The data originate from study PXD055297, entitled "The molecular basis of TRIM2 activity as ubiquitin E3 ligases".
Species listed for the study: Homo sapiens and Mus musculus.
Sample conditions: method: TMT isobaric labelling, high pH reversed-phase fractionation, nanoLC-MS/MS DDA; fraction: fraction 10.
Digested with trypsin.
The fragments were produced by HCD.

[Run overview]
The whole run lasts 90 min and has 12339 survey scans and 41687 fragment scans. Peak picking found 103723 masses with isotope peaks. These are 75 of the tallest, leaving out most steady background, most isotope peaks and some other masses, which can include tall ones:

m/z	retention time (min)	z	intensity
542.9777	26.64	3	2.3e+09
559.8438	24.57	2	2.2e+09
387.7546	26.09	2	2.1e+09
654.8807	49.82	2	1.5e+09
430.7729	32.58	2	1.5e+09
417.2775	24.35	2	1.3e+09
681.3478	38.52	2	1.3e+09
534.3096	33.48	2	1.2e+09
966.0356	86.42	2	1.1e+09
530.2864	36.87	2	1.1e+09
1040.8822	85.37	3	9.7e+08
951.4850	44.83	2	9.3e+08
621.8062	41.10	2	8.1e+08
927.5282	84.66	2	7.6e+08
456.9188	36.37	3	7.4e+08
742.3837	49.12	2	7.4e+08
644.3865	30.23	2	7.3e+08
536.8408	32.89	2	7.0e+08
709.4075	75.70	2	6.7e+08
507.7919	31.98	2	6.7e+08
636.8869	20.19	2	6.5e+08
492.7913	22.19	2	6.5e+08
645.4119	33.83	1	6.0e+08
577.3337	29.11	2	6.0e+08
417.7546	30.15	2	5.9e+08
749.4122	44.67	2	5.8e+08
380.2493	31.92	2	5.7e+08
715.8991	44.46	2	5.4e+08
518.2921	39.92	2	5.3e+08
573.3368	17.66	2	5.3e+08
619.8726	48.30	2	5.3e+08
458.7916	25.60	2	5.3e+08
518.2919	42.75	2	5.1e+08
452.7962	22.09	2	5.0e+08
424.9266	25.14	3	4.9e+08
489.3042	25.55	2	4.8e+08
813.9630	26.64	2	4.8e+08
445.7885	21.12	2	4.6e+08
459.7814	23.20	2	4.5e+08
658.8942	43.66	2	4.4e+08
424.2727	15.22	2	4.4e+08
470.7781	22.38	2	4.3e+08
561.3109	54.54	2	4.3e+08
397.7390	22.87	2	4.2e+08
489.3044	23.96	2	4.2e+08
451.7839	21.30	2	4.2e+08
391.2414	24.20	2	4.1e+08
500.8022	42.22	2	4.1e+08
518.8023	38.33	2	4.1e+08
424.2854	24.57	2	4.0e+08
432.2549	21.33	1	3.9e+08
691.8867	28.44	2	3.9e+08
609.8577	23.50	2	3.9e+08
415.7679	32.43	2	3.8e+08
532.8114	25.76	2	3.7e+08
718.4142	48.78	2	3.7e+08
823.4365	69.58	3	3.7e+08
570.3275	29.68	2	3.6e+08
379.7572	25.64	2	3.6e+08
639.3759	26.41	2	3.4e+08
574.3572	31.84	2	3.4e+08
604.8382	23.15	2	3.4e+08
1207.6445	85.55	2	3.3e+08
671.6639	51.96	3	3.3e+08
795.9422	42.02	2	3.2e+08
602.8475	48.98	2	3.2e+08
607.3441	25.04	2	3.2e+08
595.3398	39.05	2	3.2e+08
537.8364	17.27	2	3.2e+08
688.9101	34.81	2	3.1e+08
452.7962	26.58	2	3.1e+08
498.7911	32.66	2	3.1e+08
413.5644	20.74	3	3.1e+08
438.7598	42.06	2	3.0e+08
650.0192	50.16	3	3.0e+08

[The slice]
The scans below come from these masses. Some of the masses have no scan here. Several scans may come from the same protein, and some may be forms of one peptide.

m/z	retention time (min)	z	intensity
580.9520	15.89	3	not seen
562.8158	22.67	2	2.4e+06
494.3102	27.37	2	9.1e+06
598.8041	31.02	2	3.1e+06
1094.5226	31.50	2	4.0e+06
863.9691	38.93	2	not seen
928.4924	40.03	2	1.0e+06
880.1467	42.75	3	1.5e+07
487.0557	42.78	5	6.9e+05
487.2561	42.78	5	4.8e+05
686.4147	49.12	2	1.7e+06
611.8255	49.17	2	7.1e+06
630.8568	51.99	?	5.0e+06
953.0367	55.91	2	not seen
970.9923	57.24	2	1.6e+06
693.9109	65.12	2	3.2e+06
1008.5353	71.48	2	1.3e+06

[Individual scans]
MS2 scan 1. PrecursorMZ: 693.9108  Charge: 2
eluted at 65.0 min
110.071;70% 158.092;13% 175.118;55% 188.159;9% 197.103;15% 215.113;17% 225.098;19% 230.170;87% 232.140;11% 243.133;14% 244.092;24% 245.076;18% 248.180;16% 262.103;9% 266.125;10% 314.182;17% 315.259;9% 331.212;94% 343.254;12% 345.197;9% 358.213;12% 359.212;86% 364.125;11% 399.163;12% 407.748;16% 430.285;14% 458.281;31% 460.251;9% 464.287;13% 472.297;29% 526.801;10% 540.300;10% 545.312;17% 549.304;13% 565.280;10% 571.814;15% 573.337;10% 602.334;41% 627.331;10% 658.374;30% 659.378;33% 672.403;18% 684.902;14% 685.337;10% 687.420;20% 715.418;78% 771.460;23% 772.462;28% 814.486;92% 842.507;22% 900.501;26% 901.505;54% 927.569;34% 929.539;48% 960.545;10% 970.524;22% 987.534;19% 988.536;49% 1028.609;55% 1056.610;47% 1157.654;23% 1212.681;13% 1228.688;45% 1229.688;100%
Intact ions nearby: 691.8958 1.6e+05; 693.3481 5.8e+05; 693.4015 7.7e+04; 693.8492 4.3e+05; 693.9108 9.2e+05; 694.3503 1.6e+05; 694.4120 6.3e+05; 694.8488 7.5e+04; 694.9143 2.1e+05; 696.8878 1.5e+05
Hits: {"(tmt)-EVSGIVLEVGR": "99%"}
Peak labels: 158.092 (y1-NH3+) | 175.118 (y1+) | 215.113 (y2-NH3+) | 230.170 (tag ion) | 232.140 (y2+) | 243.133 (internal LE) | 314.182 (y3-NH3+) | 331.212 (y3+) | 359.212 (b1+) | 430.285 (a2+) | 458.281 (b2+) | 460.251 (y4+) | 545.312 (b3+) | 573.337 (y5+) | 602.334 (b4+) | 672.403 (y6+) | 684.902 (prec-H2O++) | 687.420 (a5+) | 715.418 (b5+) | 814.486 (b6+) | 842.507 (y8+) | 927.569 (b7+) | 929.539 (y9+) | 1028.609 (y10+) | 1056.610 (b8+)

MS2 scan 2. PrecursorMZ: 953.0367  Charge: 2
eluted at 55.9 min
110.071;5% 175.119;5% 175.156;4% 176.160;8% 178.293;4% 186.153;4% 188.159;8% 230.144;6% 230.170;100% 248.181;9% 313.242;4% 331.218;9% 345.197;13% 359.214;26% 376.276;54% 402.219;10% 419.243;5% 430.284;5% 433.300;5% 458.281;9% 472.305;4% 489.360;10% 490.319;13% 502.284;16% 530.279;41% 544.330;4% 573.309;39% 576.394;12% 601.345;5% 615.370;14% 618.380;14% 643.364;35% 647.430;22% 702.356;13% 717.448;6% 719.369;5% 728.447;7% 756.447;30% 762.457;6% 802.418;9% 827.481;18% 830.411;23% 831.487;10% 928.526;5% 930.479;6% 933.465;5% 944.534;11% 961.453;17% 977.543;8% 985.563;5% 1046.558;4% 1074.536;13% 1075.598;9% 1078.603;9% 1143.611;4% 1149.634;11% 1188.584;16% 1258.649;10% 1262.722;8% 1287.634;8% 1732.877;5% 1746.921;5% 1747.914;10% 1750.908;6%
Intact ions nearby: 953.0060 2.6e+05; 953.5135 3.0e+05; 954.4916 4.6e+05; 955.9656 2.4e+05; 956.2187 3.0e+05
Hits: {"(tmt)-DGQLIATGSADASIK(tmt)": "99%"}
Peak labels: 230.170 (tag ion) | 345.197 (b1+) | 376.276 (y1+) | 402.219 (b2+) | 489.360 (y2+) | 502.284 (a3+) | 530.279 (b3+) | 576.394 (y3+) | 615.370 (a4+) | 643.364 (b4+) | 647.430 (y4+) | 728.447 (a5+) | 756.447 (b5+) | 762.457 (y5+) | 827.481 (b6+) | 928.526 (b7+) | 944.534 (prec-NH3++) | 977.543 (y8+) | 985.563 (b8+) | 1078.603 (y9+) | 1143.611 (b10+) | 1149.634 (y10+) | 1258.649 (b11+) | 1262.722 (y11+)
Another precursor seems to contribute: (tmt)-EVDEQMLNVQNK(tmt) (2+), giving 458.281 (b2+) | 490.319 (y2+) | 573.309 (b3+) | 618.380 (y3+) | 702.356 (b4+) | 717.448 (y4+) | 830.411 (b5+) | 831.487 (y5+) | 961.453 (b6+) | 1074.536 (b7+) | 1188.584 (b8+)

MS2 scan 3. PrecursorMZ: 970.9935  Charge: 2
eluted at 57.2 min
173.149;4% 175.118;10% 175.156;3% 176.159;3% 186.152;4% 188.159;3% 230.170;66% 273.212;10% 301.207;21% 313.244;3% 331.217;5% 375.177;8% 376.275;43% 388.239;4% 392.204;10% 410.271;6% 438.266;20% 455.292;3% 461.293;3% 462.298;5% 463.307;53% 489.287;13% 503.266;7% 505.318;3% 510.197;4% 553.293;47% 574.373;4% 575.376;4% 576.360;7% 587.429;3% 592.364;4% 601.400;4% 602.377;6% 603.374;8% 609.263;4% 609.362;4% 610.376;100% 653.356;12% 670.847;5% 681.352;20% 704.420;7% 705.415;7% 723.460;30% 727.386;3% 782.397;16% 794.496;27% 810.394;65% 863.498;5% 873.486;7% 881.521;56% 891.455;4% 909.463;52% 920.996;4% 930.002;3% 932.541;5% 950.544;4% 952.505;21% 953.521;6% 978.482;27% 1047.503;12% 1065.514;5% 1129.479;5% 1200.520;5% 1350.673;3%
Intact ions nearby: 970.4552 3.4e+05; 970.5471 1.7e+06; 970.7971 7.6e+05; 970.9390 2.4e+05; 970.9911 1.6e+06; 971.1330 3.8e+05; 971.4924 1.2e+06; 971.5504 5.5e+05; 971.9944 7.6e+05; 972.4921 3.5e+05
Hits: {"(tmt)-AHDGAEVC(triox)SAIFSK(tmt)": "90%"}
Peak labels: 230.170 (tag ion) | 273.212 (a1+) | 301.207 (b1+) | 376.275 (y1+) | 410.271 (a2+) | 438.266 (b2+) | 463.307 (y2+) | 553.293 (b3+) | 592.364 (y3-H2O+) | 610.376 (y3+) | 653.356 (a5+) | 681.352 (b5+) | 723.460 (y4+) | 782.397 (a6+) | 794.496 (y5+) | 810.394 (b6+) | 881.521 (y6+) | 891.455 (b7-H2O+) | 909.463 (b7+) | 1129.479 (b9-H2O+) | 1200.520 (b10-H2O+)

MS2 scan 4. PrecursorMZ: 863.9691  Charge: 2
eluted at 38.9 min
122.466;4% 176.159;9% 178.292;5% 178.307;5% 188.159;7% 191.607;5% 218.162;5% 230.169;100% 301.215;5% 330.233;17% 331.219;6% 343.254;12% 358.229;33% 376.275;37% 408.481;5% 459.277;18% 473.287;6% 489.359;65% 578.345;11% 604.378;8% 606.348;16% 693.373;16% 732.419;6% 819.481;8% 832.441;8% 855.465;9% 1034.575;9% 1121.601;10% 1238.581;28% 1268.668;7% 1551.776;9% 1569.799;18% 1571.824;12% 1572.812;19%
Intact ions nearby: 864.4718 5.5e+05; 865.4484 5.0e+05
Hits: {"(tmt)-QTFSGGTSQDIK(tmt)": "99%"}
Peak labels: 230.169 (tag ion) | 330.233 (a1+) | 358.229 (b1+) | 376.275 (y1+) | 459.277 (b2+) | 489.359 (y2+) | 578.345 (a3+) | 604.378 (y3+) | 606.348 (b3+) | 693.373 (b4+) | 819.481 (y5+) | 855.465 (prec-NH3++) | 1034.575 (y8+) | 1121.601 (y9+) | 1238.581 (b10+) | 1268.668 (y10+)

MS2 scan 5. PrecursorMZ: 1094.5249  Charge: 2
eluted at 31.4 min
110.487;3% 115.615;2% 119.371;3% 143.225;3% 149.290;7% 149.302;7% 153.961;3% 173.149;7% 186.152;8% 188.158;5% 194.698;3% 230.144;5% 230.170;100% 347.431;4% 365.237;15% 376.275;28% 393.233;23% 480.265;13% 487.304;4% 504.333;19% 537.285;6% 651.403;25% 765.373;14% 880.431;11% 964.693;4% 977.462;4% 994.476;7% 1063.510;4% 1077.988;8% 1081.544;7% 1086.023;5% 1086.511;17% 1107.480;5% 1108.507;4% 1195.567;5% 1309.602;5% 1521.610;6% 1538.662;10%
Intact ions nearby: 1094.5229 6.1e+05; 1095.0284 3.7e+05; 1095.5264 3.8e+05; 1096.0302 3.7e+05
Hits: {"(tmt)-YSGNNNNNSNNDFQK(tmt)": "99%"}
Peak labels: 230.170 (tag ion) | 365.237 (a1+) | 376.275 (y1+) | 393.233 (b1+) | 480.265 (b2+) | 487.304 (y2-NH3+) | 504.333 (y2+) | 537.285 (b3+) | 651.403 (y3+) | 765.373 (b5+) | 1081.544 (y7+)

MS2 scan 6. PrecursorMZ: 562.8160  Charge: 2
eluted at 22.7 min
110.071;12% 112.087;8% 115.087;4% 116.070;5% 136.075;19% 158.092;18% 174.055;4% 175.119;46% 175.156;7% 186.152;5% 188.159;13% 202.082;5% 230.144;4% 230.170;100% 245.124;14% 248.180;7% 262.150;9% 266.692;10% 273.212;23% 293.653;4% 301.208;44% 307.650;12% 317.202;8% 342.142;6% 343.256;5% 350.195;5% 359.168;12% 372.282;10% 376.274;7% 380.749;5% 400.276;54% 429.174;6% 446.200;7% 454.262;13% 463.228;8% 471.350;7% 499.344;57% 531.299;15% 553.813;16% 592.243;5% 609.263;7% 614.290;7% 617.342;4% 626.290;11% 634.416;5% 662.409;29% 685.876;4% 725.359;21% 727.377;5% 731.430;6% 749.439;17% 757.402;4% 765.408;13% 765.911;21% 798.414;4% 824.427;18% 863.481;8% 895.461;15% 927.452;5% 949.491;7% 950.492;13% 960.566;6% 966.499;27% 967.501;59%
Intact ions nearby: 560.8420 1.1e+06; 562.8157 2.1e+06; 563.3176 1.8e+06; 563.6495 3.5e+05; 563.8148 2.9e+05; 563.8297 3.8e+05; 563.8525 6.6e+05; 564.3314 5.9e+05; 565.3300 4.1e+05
Hits: {"(tmt)-AVVYSNSR": "99%"}
Peak labels: 112.087 (R-NH3 immonium) | 136.075 (Y immonium) | 158.092 (y1-NH3+) | 175.119 (y1+) | 202.082 (internal SN) | 230.170 (tag ion) | 245.124 (y2-NH3+) | 262.150 (y2+) | 273.212 (a1+) | 301.208 (b1+) | 359.168 (y3-NH3+) | 372.282 (a2+) | 400.276 (b2+) | 446.200 (y4-NH3+) | 463.228 (y4+) | 471.350 (a3+) | 499.344 (b3+) | 553.813 (prec-H2O++) | 609.263 (y5-NH3+) | 626.290 (y5+) | 634.416 (a4+) | 662.409 (b4+) | 725.359 (y6+) | 731.430 (b5-H2O+) | 749.439 (b5+) | 824.427 (y7+) | 863.481 (b6+)

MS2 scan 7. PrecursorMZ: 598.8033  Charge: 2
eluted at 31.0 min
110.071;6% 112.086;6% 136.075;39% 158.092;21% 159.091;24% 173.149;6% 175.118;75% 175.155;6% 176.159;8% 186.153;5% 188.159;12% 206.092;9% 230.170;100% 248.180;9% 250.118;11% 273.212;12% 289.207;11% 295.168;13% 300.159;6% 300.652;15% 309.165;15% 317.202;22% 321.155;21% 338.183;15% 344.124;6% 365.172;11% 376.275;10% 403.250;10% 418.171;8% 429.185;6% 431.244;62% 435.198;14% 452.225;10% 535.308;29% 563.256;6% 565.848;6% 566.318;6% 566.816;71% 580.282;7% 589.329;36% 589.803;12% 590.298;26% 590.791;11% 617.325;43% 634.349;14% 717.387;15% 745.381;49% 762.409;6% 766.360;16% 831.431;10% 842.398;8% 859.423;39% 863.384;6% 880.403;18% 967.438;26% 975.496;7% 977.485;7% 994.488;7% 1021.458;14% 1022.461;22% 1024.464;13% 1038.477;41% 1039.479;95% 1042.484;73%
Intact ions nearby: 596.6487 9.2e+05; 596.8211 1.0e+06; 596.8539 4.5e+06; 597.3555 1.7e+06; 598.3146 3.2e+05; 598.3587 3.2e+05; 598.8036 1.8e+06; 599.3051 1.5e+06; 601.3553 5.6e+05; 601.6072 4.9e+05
Hits: {"(tmt)-SNWQNYR": "99%"}
Peak labels: 112.086 (R-NH3 immonium) | 136.075 (Y immonium) | 158.092 (y1-NH3+) | 159.091 (W immonium) | 175.118 (y1+) | 230.170 (tag ion) | 289.207 (a1+) | 317.202 (b1+) | 321.155 (y2-NH3+) | 338.183 (y2+) | 403.250 (a2+) | 429.185 (internal NWQ) | 431.244 (b2+) | 435.198 (y3-NH3+) | 452.225 (y3+) | 563.256 (y4-NH3+) | 580.282 (y4+) | 589.329 (a3+) | 589.803 (prec-H2O++) | 617.325 (b3+) | 717.387 (a4+) | 745.381 (b4+) | 766.360 (y5+) | 831.431 (a5+) | 842.398 (b5-NH3+) | 859.423 (b5+) | 863.384 (y6-NH3+) | 880.403 (y6+)

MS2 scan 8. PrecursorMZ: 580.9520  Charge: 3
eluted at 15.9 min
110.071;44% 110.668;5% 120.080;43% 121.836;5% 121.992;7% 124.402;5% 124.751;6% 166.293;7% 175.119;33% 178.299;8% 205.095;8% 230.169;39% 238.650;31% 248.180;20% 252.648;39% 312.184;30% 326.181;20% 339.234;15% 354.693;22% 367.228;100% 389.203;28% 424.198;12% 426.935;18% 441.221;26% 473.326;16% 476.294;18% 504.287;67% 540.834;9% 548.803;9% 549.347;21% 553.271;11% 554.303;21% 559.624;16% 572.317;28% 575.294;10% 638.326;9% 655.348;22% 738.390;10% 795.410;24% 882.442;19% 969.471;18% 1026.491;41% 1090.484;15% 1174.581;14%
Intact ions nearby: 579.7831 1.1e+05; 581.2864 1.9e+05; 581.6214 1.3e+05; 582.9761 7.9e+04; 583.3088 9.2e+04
Hits: {"(tmt)-HHFGSSGM(ox)TLHER": "99%"}
Peak labels: 110.071 (H immonium) | 120.080 (F immonium) | 175.119 (y1+) | 205.095 (internal FG) | 230.169 (tag ion) | 252.648 (b2++) | 326.181 (b3++) | 339.234 (a1+) | 354.693 (b4++) | 367.228 (b1+) | 389.203 (b5-H2O++) | 424.198 (y3-NH3+) | 441.221 (y3+) | 476.294 (a2+) | 504.287 (b2+) | 554.303 (y4+) | 638.326 (y5-NH3+) | 655.348 (y5+) | 738.390 (y6-CH4SO+) | 795.410 (b5+) | 882.442 (b6+) | 969.471 (y9-CH4SO+) | 1026.491 (y10-CH4SO+) | 1090.484 (y10+)

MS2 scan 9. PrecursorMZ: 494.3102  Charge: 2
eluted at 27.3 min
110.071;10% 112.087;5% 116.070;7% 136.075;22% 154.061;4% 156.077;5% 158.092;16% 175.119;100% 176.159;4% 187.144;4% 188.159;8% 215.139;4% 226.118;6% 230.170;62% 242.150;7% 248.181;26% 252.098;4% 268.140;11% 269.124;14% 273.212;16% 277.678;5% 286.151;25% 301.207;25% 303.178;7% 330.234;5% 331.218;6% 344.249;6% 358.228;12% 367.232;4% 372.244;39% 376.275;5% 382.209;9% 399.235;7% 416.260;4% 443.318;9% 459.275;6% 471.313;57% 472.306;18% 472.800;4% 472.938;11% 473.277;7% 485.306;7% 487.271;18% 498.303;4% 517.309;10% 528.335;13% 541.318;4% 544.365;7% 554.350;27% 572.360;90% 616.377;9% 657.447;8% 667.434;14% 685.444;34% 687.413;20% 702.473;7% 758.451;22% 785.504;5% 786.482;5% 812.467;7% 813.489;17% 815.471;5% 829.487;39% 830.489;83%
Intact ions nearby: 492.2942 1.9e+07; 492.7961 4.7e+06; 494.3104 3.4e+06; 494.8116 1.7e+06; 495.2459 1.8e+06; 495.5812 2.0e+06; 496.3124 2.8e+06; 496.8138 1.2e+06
Hits: {"(tmt)-AAVTIQR": "75%", "(tmt)-AAVTLQR": "20%"}
Peak labels (top candidate): 112.087 (R-NH3 immonium) | 158.092 (y1-NH3+) | 175.119 (y1+) | 187.144 (internal TI-CO) | 215.139 (internal TI) | 230.170 (tag ion) | 242.150 (internal IQ) | 273.212 (a1+) | 286.151 (y2-NH3+) | 301.207 (b1+) | 303.178 (y2+) | 344.249 (a2+) | 372.244 (b2+) | 399.235 (y3-NH3+) | 416.260 (y3+) | 443.318 (a3+) | 471.313 (b3+) | 485.306 (prec-H2O++) | 517.309 (y4+) | 544.365 (a4+) | 554.350 (b4-H2O+) | 572.360 (b4+) | 616.377 (y5+) | 657.447 (a5+) | 667.434 (b5-H2O+) | 685.444 (b5+) | 687.413 (y6+)

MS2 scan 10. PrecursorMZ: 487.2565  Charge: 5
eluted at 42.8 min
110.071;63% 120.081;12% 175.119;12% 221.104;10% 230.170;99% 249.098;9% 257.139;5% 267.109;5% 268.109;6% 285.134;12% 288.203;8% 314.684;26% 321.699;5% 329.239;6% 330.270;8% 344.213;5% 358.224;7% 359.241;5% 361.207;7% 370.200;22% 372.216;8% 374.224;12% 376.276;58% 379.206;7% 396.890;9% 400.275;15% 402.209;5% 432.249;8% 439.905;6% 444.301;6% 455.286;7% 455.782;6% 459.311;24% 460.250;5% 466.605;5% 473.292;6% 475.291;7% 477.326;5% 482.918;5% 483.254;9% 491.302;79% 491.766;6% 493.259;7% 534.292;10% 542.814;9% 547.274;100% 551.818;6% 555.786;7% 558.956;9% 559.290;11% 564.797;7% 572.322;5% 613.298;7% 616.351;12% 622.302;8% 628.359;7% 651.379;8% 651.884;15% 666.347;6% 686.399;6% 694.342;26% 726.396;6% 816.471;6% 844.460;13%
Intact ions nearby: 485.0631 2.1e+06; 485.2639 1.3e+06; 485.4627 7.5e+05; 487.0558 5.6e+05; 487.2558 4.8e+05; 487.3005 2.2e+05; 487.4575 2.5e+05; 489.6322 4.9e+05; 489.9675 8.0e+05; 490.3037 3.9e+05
Hits: {"(tmt)-MADFHK(tmt)EELDEHDK(tmt) via the M+1 peak": "99%"}
Peak labels: 110.071 (H immonium) | 120.081 (F immonium) | 230.170 (tag ion) | 249.098 (internal EH-H2O) | 257.139 (internal FH-CO) | 267.109 (internal EH) | 285.134 (internal FH) | 314.684 (y3++) | 361.207 (b1+) | 370.200 (y4-H2O++) | 376.276 (y1+) | 379.206 (y4++) | 396.890 (b6+++) | 432.249 (b2+) | 439.905 (b7+++) | 473.292 (y2-H2O+) | 482.918 (b8+++) | 483.254 (b8+++ 13C) | 491.302 (y2+) | 493.259 (y6++) | 534.292 (y9+++) | 547.274 (b3+) | 558.956 (b10+++) | 559.290 (b10+++ 13C) | 613.298 (y8-H2O++) | 616.351 (internal K(tmt)EE) | 622.302 (y8++) | 628.359 (y3+) | 666.347 (a4+) | 694.342 (b4+)

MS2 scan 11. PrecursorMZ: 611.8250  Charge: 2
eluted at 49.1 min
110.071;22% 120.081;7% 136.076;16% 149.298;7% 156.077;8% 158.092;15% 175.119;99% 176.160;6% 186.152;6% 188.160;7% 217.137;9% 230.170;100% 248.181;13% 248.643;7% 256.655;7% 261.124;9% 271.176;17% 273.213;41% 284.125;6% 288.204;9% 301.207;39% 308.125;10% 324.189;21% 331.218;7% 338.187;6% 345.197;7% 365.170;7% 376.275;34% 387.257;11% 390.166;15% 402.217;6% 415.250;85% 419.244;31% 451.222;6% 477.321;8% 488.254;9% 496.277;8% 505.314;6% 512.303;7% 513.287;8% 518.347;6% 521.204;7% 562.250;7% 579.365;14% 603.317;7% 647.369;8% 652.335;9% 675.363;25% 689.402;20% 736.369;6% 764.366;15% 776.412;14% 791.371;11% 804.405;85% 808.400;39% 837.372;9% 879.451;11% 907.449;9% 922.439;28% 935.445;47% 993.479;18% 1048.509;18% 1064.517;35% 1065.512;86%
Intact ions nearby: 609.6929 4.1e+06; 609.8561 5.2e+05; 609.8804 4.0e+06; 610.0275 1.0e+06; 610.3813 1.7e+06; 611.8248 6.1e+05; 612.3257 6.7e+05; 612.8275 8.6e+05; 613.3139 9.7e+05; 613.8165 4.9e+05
Hits: {"(tmt)-ANPYEMIR": "99%"}
Peak labels: 136.076 (Y immonium) | 158.092 (y1-NH3+) | 175.119 (y1+) | 230.170 (tag ion) | 261.124 (internal PY) | 271.176 (y2-NH3+) | 273.213 (a1+) | 288.204 (y2+) | 301.207 (b1+) | 387.257 (a2+) | 390.166 (internal PYE) | 402.217 (y3-NH3+) | 415.250 (b2+) | 419.244 (y3+) | 512.303 (b3+) | 521.204 (internal PYEM) | 603.317 (prec-NH3++) | 647.369 (a4+) | 675.363 (b4+) | 776.412 (a5+) | 791.371 (y6-NH3+) | 804.405 (b5+) | 808.400 (y6+) | 907.449 (a6+) | 922.439 (y7+) | 935.445 (b6+)

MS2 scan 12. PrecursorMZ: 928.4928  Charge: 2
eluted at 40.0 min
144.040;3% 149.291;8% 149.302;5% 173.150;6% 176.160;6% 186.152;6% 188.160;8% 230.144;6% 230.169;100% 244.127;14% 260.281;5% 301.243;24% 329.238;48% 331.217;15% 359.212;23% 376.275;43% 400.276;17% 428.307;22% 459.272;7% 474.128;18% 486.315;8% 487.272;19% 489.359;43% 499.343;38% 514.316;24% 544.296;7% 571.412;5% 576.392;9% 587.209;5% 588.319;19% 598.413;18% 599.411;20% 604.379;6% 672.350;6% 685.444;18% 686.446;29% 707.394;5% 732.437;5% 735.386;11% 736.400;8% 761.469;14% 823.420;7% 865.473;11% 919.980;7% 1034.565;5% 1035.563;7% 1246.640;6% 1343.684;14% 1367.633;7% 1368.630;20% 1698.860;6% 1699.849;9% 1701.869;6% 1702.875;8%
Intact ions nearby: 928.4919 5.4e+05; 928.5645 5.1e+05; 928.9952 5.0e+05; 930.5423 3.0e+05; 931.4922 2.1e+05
Relative to scan 4, this peptide measures about 129.05 Da heavier. Shared peaks include that scan's y1+, y2+ and y8+. Shifted by that mass: that scan's b1+ to 487.272 (b2+ here), b2+ to 588.319 (b3+ here), b3+ to 735.386 (b4+ here), b10+ to 1367.633 (b11+ here).
Hits: {"(tmt)-EQTFSGGTSQDIK(tmt)": "99%"}
Peak labels: 230.169 (tag ion) | 331.217 (a1+) | 359.212 (b1+) | 376.275 (y1+) | 459.272 (a2+) | 487.272 (b2+) | 489.359 (y2+) | 588.319 (b3+) | 707.394 (a4+) | 735.386 (b4+) | 919.980 (prec-NH3++) | 1034.565 (y8+) | 1367.633 (b11+)

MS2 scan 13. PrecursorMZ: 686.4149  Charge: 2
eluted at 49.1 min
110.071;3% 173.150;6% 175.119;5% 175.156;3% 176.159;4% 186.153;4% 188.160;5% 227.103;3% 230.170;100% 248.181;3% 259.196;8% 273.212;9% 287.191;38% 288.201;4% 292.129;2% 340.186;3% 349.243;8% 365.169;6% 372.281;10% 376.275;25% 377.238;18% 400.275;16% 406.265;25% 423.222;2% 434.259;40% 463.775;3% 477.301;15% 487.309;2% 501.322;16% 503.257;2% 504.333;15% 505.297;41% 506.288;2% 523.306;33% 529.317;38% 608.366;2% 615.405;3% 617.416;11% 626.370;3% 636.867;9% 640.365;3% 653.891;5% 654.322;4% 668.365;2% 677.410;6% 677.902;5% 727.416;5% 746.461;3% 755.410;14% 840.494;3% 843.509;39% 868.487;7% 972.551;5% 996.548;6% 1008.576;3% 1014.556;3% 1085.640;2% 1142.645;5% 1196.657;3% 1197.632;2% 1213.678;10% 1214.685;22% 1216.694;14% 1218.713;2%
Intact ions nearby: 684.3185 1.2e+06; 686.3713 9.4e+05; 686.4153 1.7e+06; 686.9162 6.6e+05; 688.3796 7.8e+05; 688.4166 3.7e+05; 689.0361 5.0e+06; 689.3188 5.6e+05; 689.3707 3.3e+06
Hits: {"(tmt)-GLEPEIQK(tmt)": "99%"}
Peak labels: 230.170 (tag ion) | 259.196 (a1+) | 287.191 (b1+) | 340.186 (internal LEP) | 372.281 (a2+) | 376.275 (y1+) | 400.275 (b2+) | 487.309 (y2-NH3+) | 501.322 (a3+) | 504.333 (y2+) | 529.317 (b3+) | 608.366 (b4-H2O+) | 617.416 (y3+) | 626.370 (b4+) | 677.410 (prec-H2O++) | 677.902 (prec-NH3++) | 727.416 (a5+) | 746.461 (y4+) | 755.410 (b5+) | 843.509 (y5+) | 868.487 (b6+) | 972.551 (y6+) | 996.548 (b7+) | 1085.640 (y7+)

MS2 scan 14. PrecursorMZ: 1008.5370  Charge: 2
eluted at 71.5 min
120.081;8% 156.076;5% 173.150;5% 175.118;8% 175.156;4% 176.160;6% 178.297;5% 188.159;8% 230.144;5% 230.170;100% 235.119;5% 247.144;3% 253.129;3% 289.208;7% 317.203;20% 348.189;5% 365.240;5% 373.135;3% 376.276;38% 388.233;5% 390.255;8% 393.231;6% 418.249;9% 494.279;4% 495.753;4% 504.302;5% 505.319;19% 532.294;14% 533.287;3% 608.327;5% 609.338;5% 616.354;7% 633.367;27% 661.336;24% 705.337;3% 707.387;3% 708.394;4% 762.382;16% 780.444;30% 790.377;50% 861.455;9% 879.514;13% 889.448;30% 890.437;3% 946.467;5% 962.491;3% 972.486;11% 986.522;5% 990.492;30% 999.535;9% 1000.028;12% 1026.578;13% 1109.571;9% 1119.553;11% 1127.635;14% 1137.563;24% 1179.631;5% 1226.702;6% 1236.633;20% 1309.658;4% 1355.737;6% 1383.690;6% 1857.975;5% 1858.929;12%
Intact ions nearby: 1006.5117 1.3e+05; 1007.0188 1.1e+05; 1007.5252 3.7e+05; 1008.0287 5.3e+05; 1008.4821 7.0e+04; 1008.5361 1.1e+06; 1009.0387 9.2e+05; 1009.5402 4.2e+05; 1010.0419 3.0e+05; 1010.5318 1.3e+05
Hits: {"(tmt)-STNEEVTFVFQEK(tmt)": "99%"}
Peak labels: 120.081 (F immonium) | 230.170 (tag ion) | 247.144 (internal FV) | 289.208 (a1+) | 317.203 (b1+) | 373.135 (internal NEE) | 376.276 (y1+) | 390.255 (a2+) | 418.249 (b2+) | 504.302 (a3+) | 505.319 (y2+) | 532.294 (b3+) | 616.354 (y3-NH3+) | 661.336 (b4+) | 762.382 (a5+) | 780.444 (y4+) | 790.377 (b5+) | 861.455 (a6+) | 879.514 (y5+) | 889.448 (b6+) | 972.486 (b7-H2O+) | 990.492 (b7+) | 999.535 (prec-H2O++) | 1000.028 (prec-NH3++) | 1026.578 (y6+) | 1109.571 (a8+) | 1119.553 (b8-H2O+) | 1127.635 (y7+) | 1137.563 (b8+) | 1226.702 (y8+) | 1236.633 (b9+) | 1355.737 (y9+) | 1383.690 (b10+)

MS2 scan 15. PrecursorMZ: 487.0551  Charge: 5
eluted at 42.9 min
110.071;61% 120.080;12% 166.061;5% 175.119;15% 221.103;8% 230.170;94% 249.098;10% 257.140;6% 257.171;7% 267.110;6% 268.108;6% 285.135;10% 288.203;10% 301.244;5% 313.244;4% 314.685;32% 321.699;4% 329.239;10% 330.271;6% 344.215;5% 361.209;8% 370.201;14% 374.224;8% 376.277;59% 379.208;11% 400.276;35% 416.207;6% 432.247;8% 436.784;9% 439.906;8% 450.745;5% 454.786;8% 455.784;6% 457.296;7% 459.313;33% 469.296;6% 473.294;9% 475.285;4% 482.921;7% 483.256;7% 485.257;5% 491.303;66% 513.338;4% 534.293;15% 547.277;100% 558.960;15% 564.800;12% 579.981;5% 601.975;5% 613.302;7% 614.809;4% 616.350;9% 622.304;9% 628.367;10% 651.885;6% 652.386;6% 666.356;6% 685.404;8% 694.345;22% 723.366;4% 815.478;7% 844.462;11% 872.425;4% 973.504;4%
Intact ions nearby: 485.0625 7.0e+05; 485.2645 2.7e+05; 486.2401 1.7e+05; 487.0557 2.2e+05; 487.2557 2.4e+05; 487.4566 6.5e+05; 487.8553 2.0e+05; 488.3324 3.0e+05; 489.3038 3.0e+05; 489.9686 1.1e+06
Hits: {"(tmt)-MADFHK(tmt)EELDEHDK(tmt)": "99%"}
Peak labels: 110.071 (H immonium) | 120.080 (F immonium) | 230.170 (tag ion) | 249.098 (internal EH-H2O) | 257.140 (internal FH-CO) | 267.110 (internal EH) | 285.135 (internal FH) | 314.685 (y3++) | 361.209 (b1+) | 370.201 (y4-H2O++) | 376.277 (y1+) | 379.208 (y4++) | 416.207 (b5++) | 432.247 (b2+) | 439.906 (b7+++) | 473.294 (y2-H2O+) | 482.921 (b8+++) | 483.256 (b8+++ 13C) | 491.303 (y2+) | 534.293 (y9+++) | 547.277 (b3+) | 558.960 (b10+++) | 579.981 (y10+++) | 601.975 (b11+++) | 613.302 (y8-H2O++) | 616.350 (internal K(tmt)EE) | 622.304 (y8++) | 628.367 (y3+) | 694.345 (b4+) | 872.425 (y5+)

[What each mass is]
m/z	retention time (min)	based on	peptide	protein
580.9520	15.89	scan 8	(tmt)-HHFGSSGM(ox)TLHER	Thrap3
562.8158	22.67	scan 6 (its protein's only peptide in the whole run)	(tmt)-AVVYSNSR	Trappc10 (rests on one peptide)
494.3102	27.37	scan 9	(tmt)-AAVTIQR (I or L uncertain)	Cep131 (or a close relative)
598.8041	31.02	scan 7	(tmt)-SNWQNYR	Thrap3
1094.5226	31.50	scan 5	(tmt)-YSGNNNNNSNNDFQK(tmt)	Thrap3
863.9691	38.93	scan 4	(tmt)-QTFSGGTSQDIK(tmt)	Thrap3
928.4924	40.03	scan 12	(tmt)-EQTFSGGTSQDIK(tmt)	Thrap3
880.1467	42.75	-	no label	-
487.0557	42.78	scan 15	(tmt)-MADFHK(tmt)EELDEHDK(tmt)	Thrap3
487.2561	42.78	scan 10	(tmt)-MADFHK(tmt)EELDEHDK(tmt) via the M+1 peak	Thrap3
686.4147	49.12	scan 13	(tmt)-GLEPEIQK(tmt)	Cep131
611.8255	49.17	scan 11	(tmt)-ANPYEMIR	Cmtr1
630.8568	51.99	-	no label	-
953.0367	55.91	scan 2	(tmt)-DGQLIATGSADASIK(tmt)	Cstf1
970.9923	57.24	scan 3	(tmt)-AHDGAEVC(triox)SAIFSK(tmt)	Cstf1
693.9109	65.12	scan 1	(tmt)-EVSGIVLEVGR	Cryzl1
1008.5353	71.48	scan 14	(tmt)-STNEEVTFVFQEK(tmt)	Cryzl1

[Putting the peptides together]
- Scans 1 and 14: 2 peptides of Quinone oxidoreductase-like protein 1 (Cryzl1, Q921W4). These scans cover residues 10-22 and 65-75 of its 348 residues.
- Scans 2 and 3: 2 peptides of Cleavage stimulation factor subunit 1 (Cstf1, Q99LC2). These scans cover residues 119-133 and 303-316 of its 431 residues.
- Scans 4, 5, 7, 8, 10, 12 and 15: 6 peptides of Thyroid hormone receptor-associated protein 3 (Thrap3, Q569Z6). These scans cover residues 109-115, 203-215, 419-432, 638-650 and 844-858 of its 951 residues.
- Scans 9 and 13: 2 peptides of Centrosomal protein of 131 kDa (Cep131, Q62036). These scans cover residues 265-271 and 687-694 of its 1060 residues. 1 of the peptides could also come from a close relative.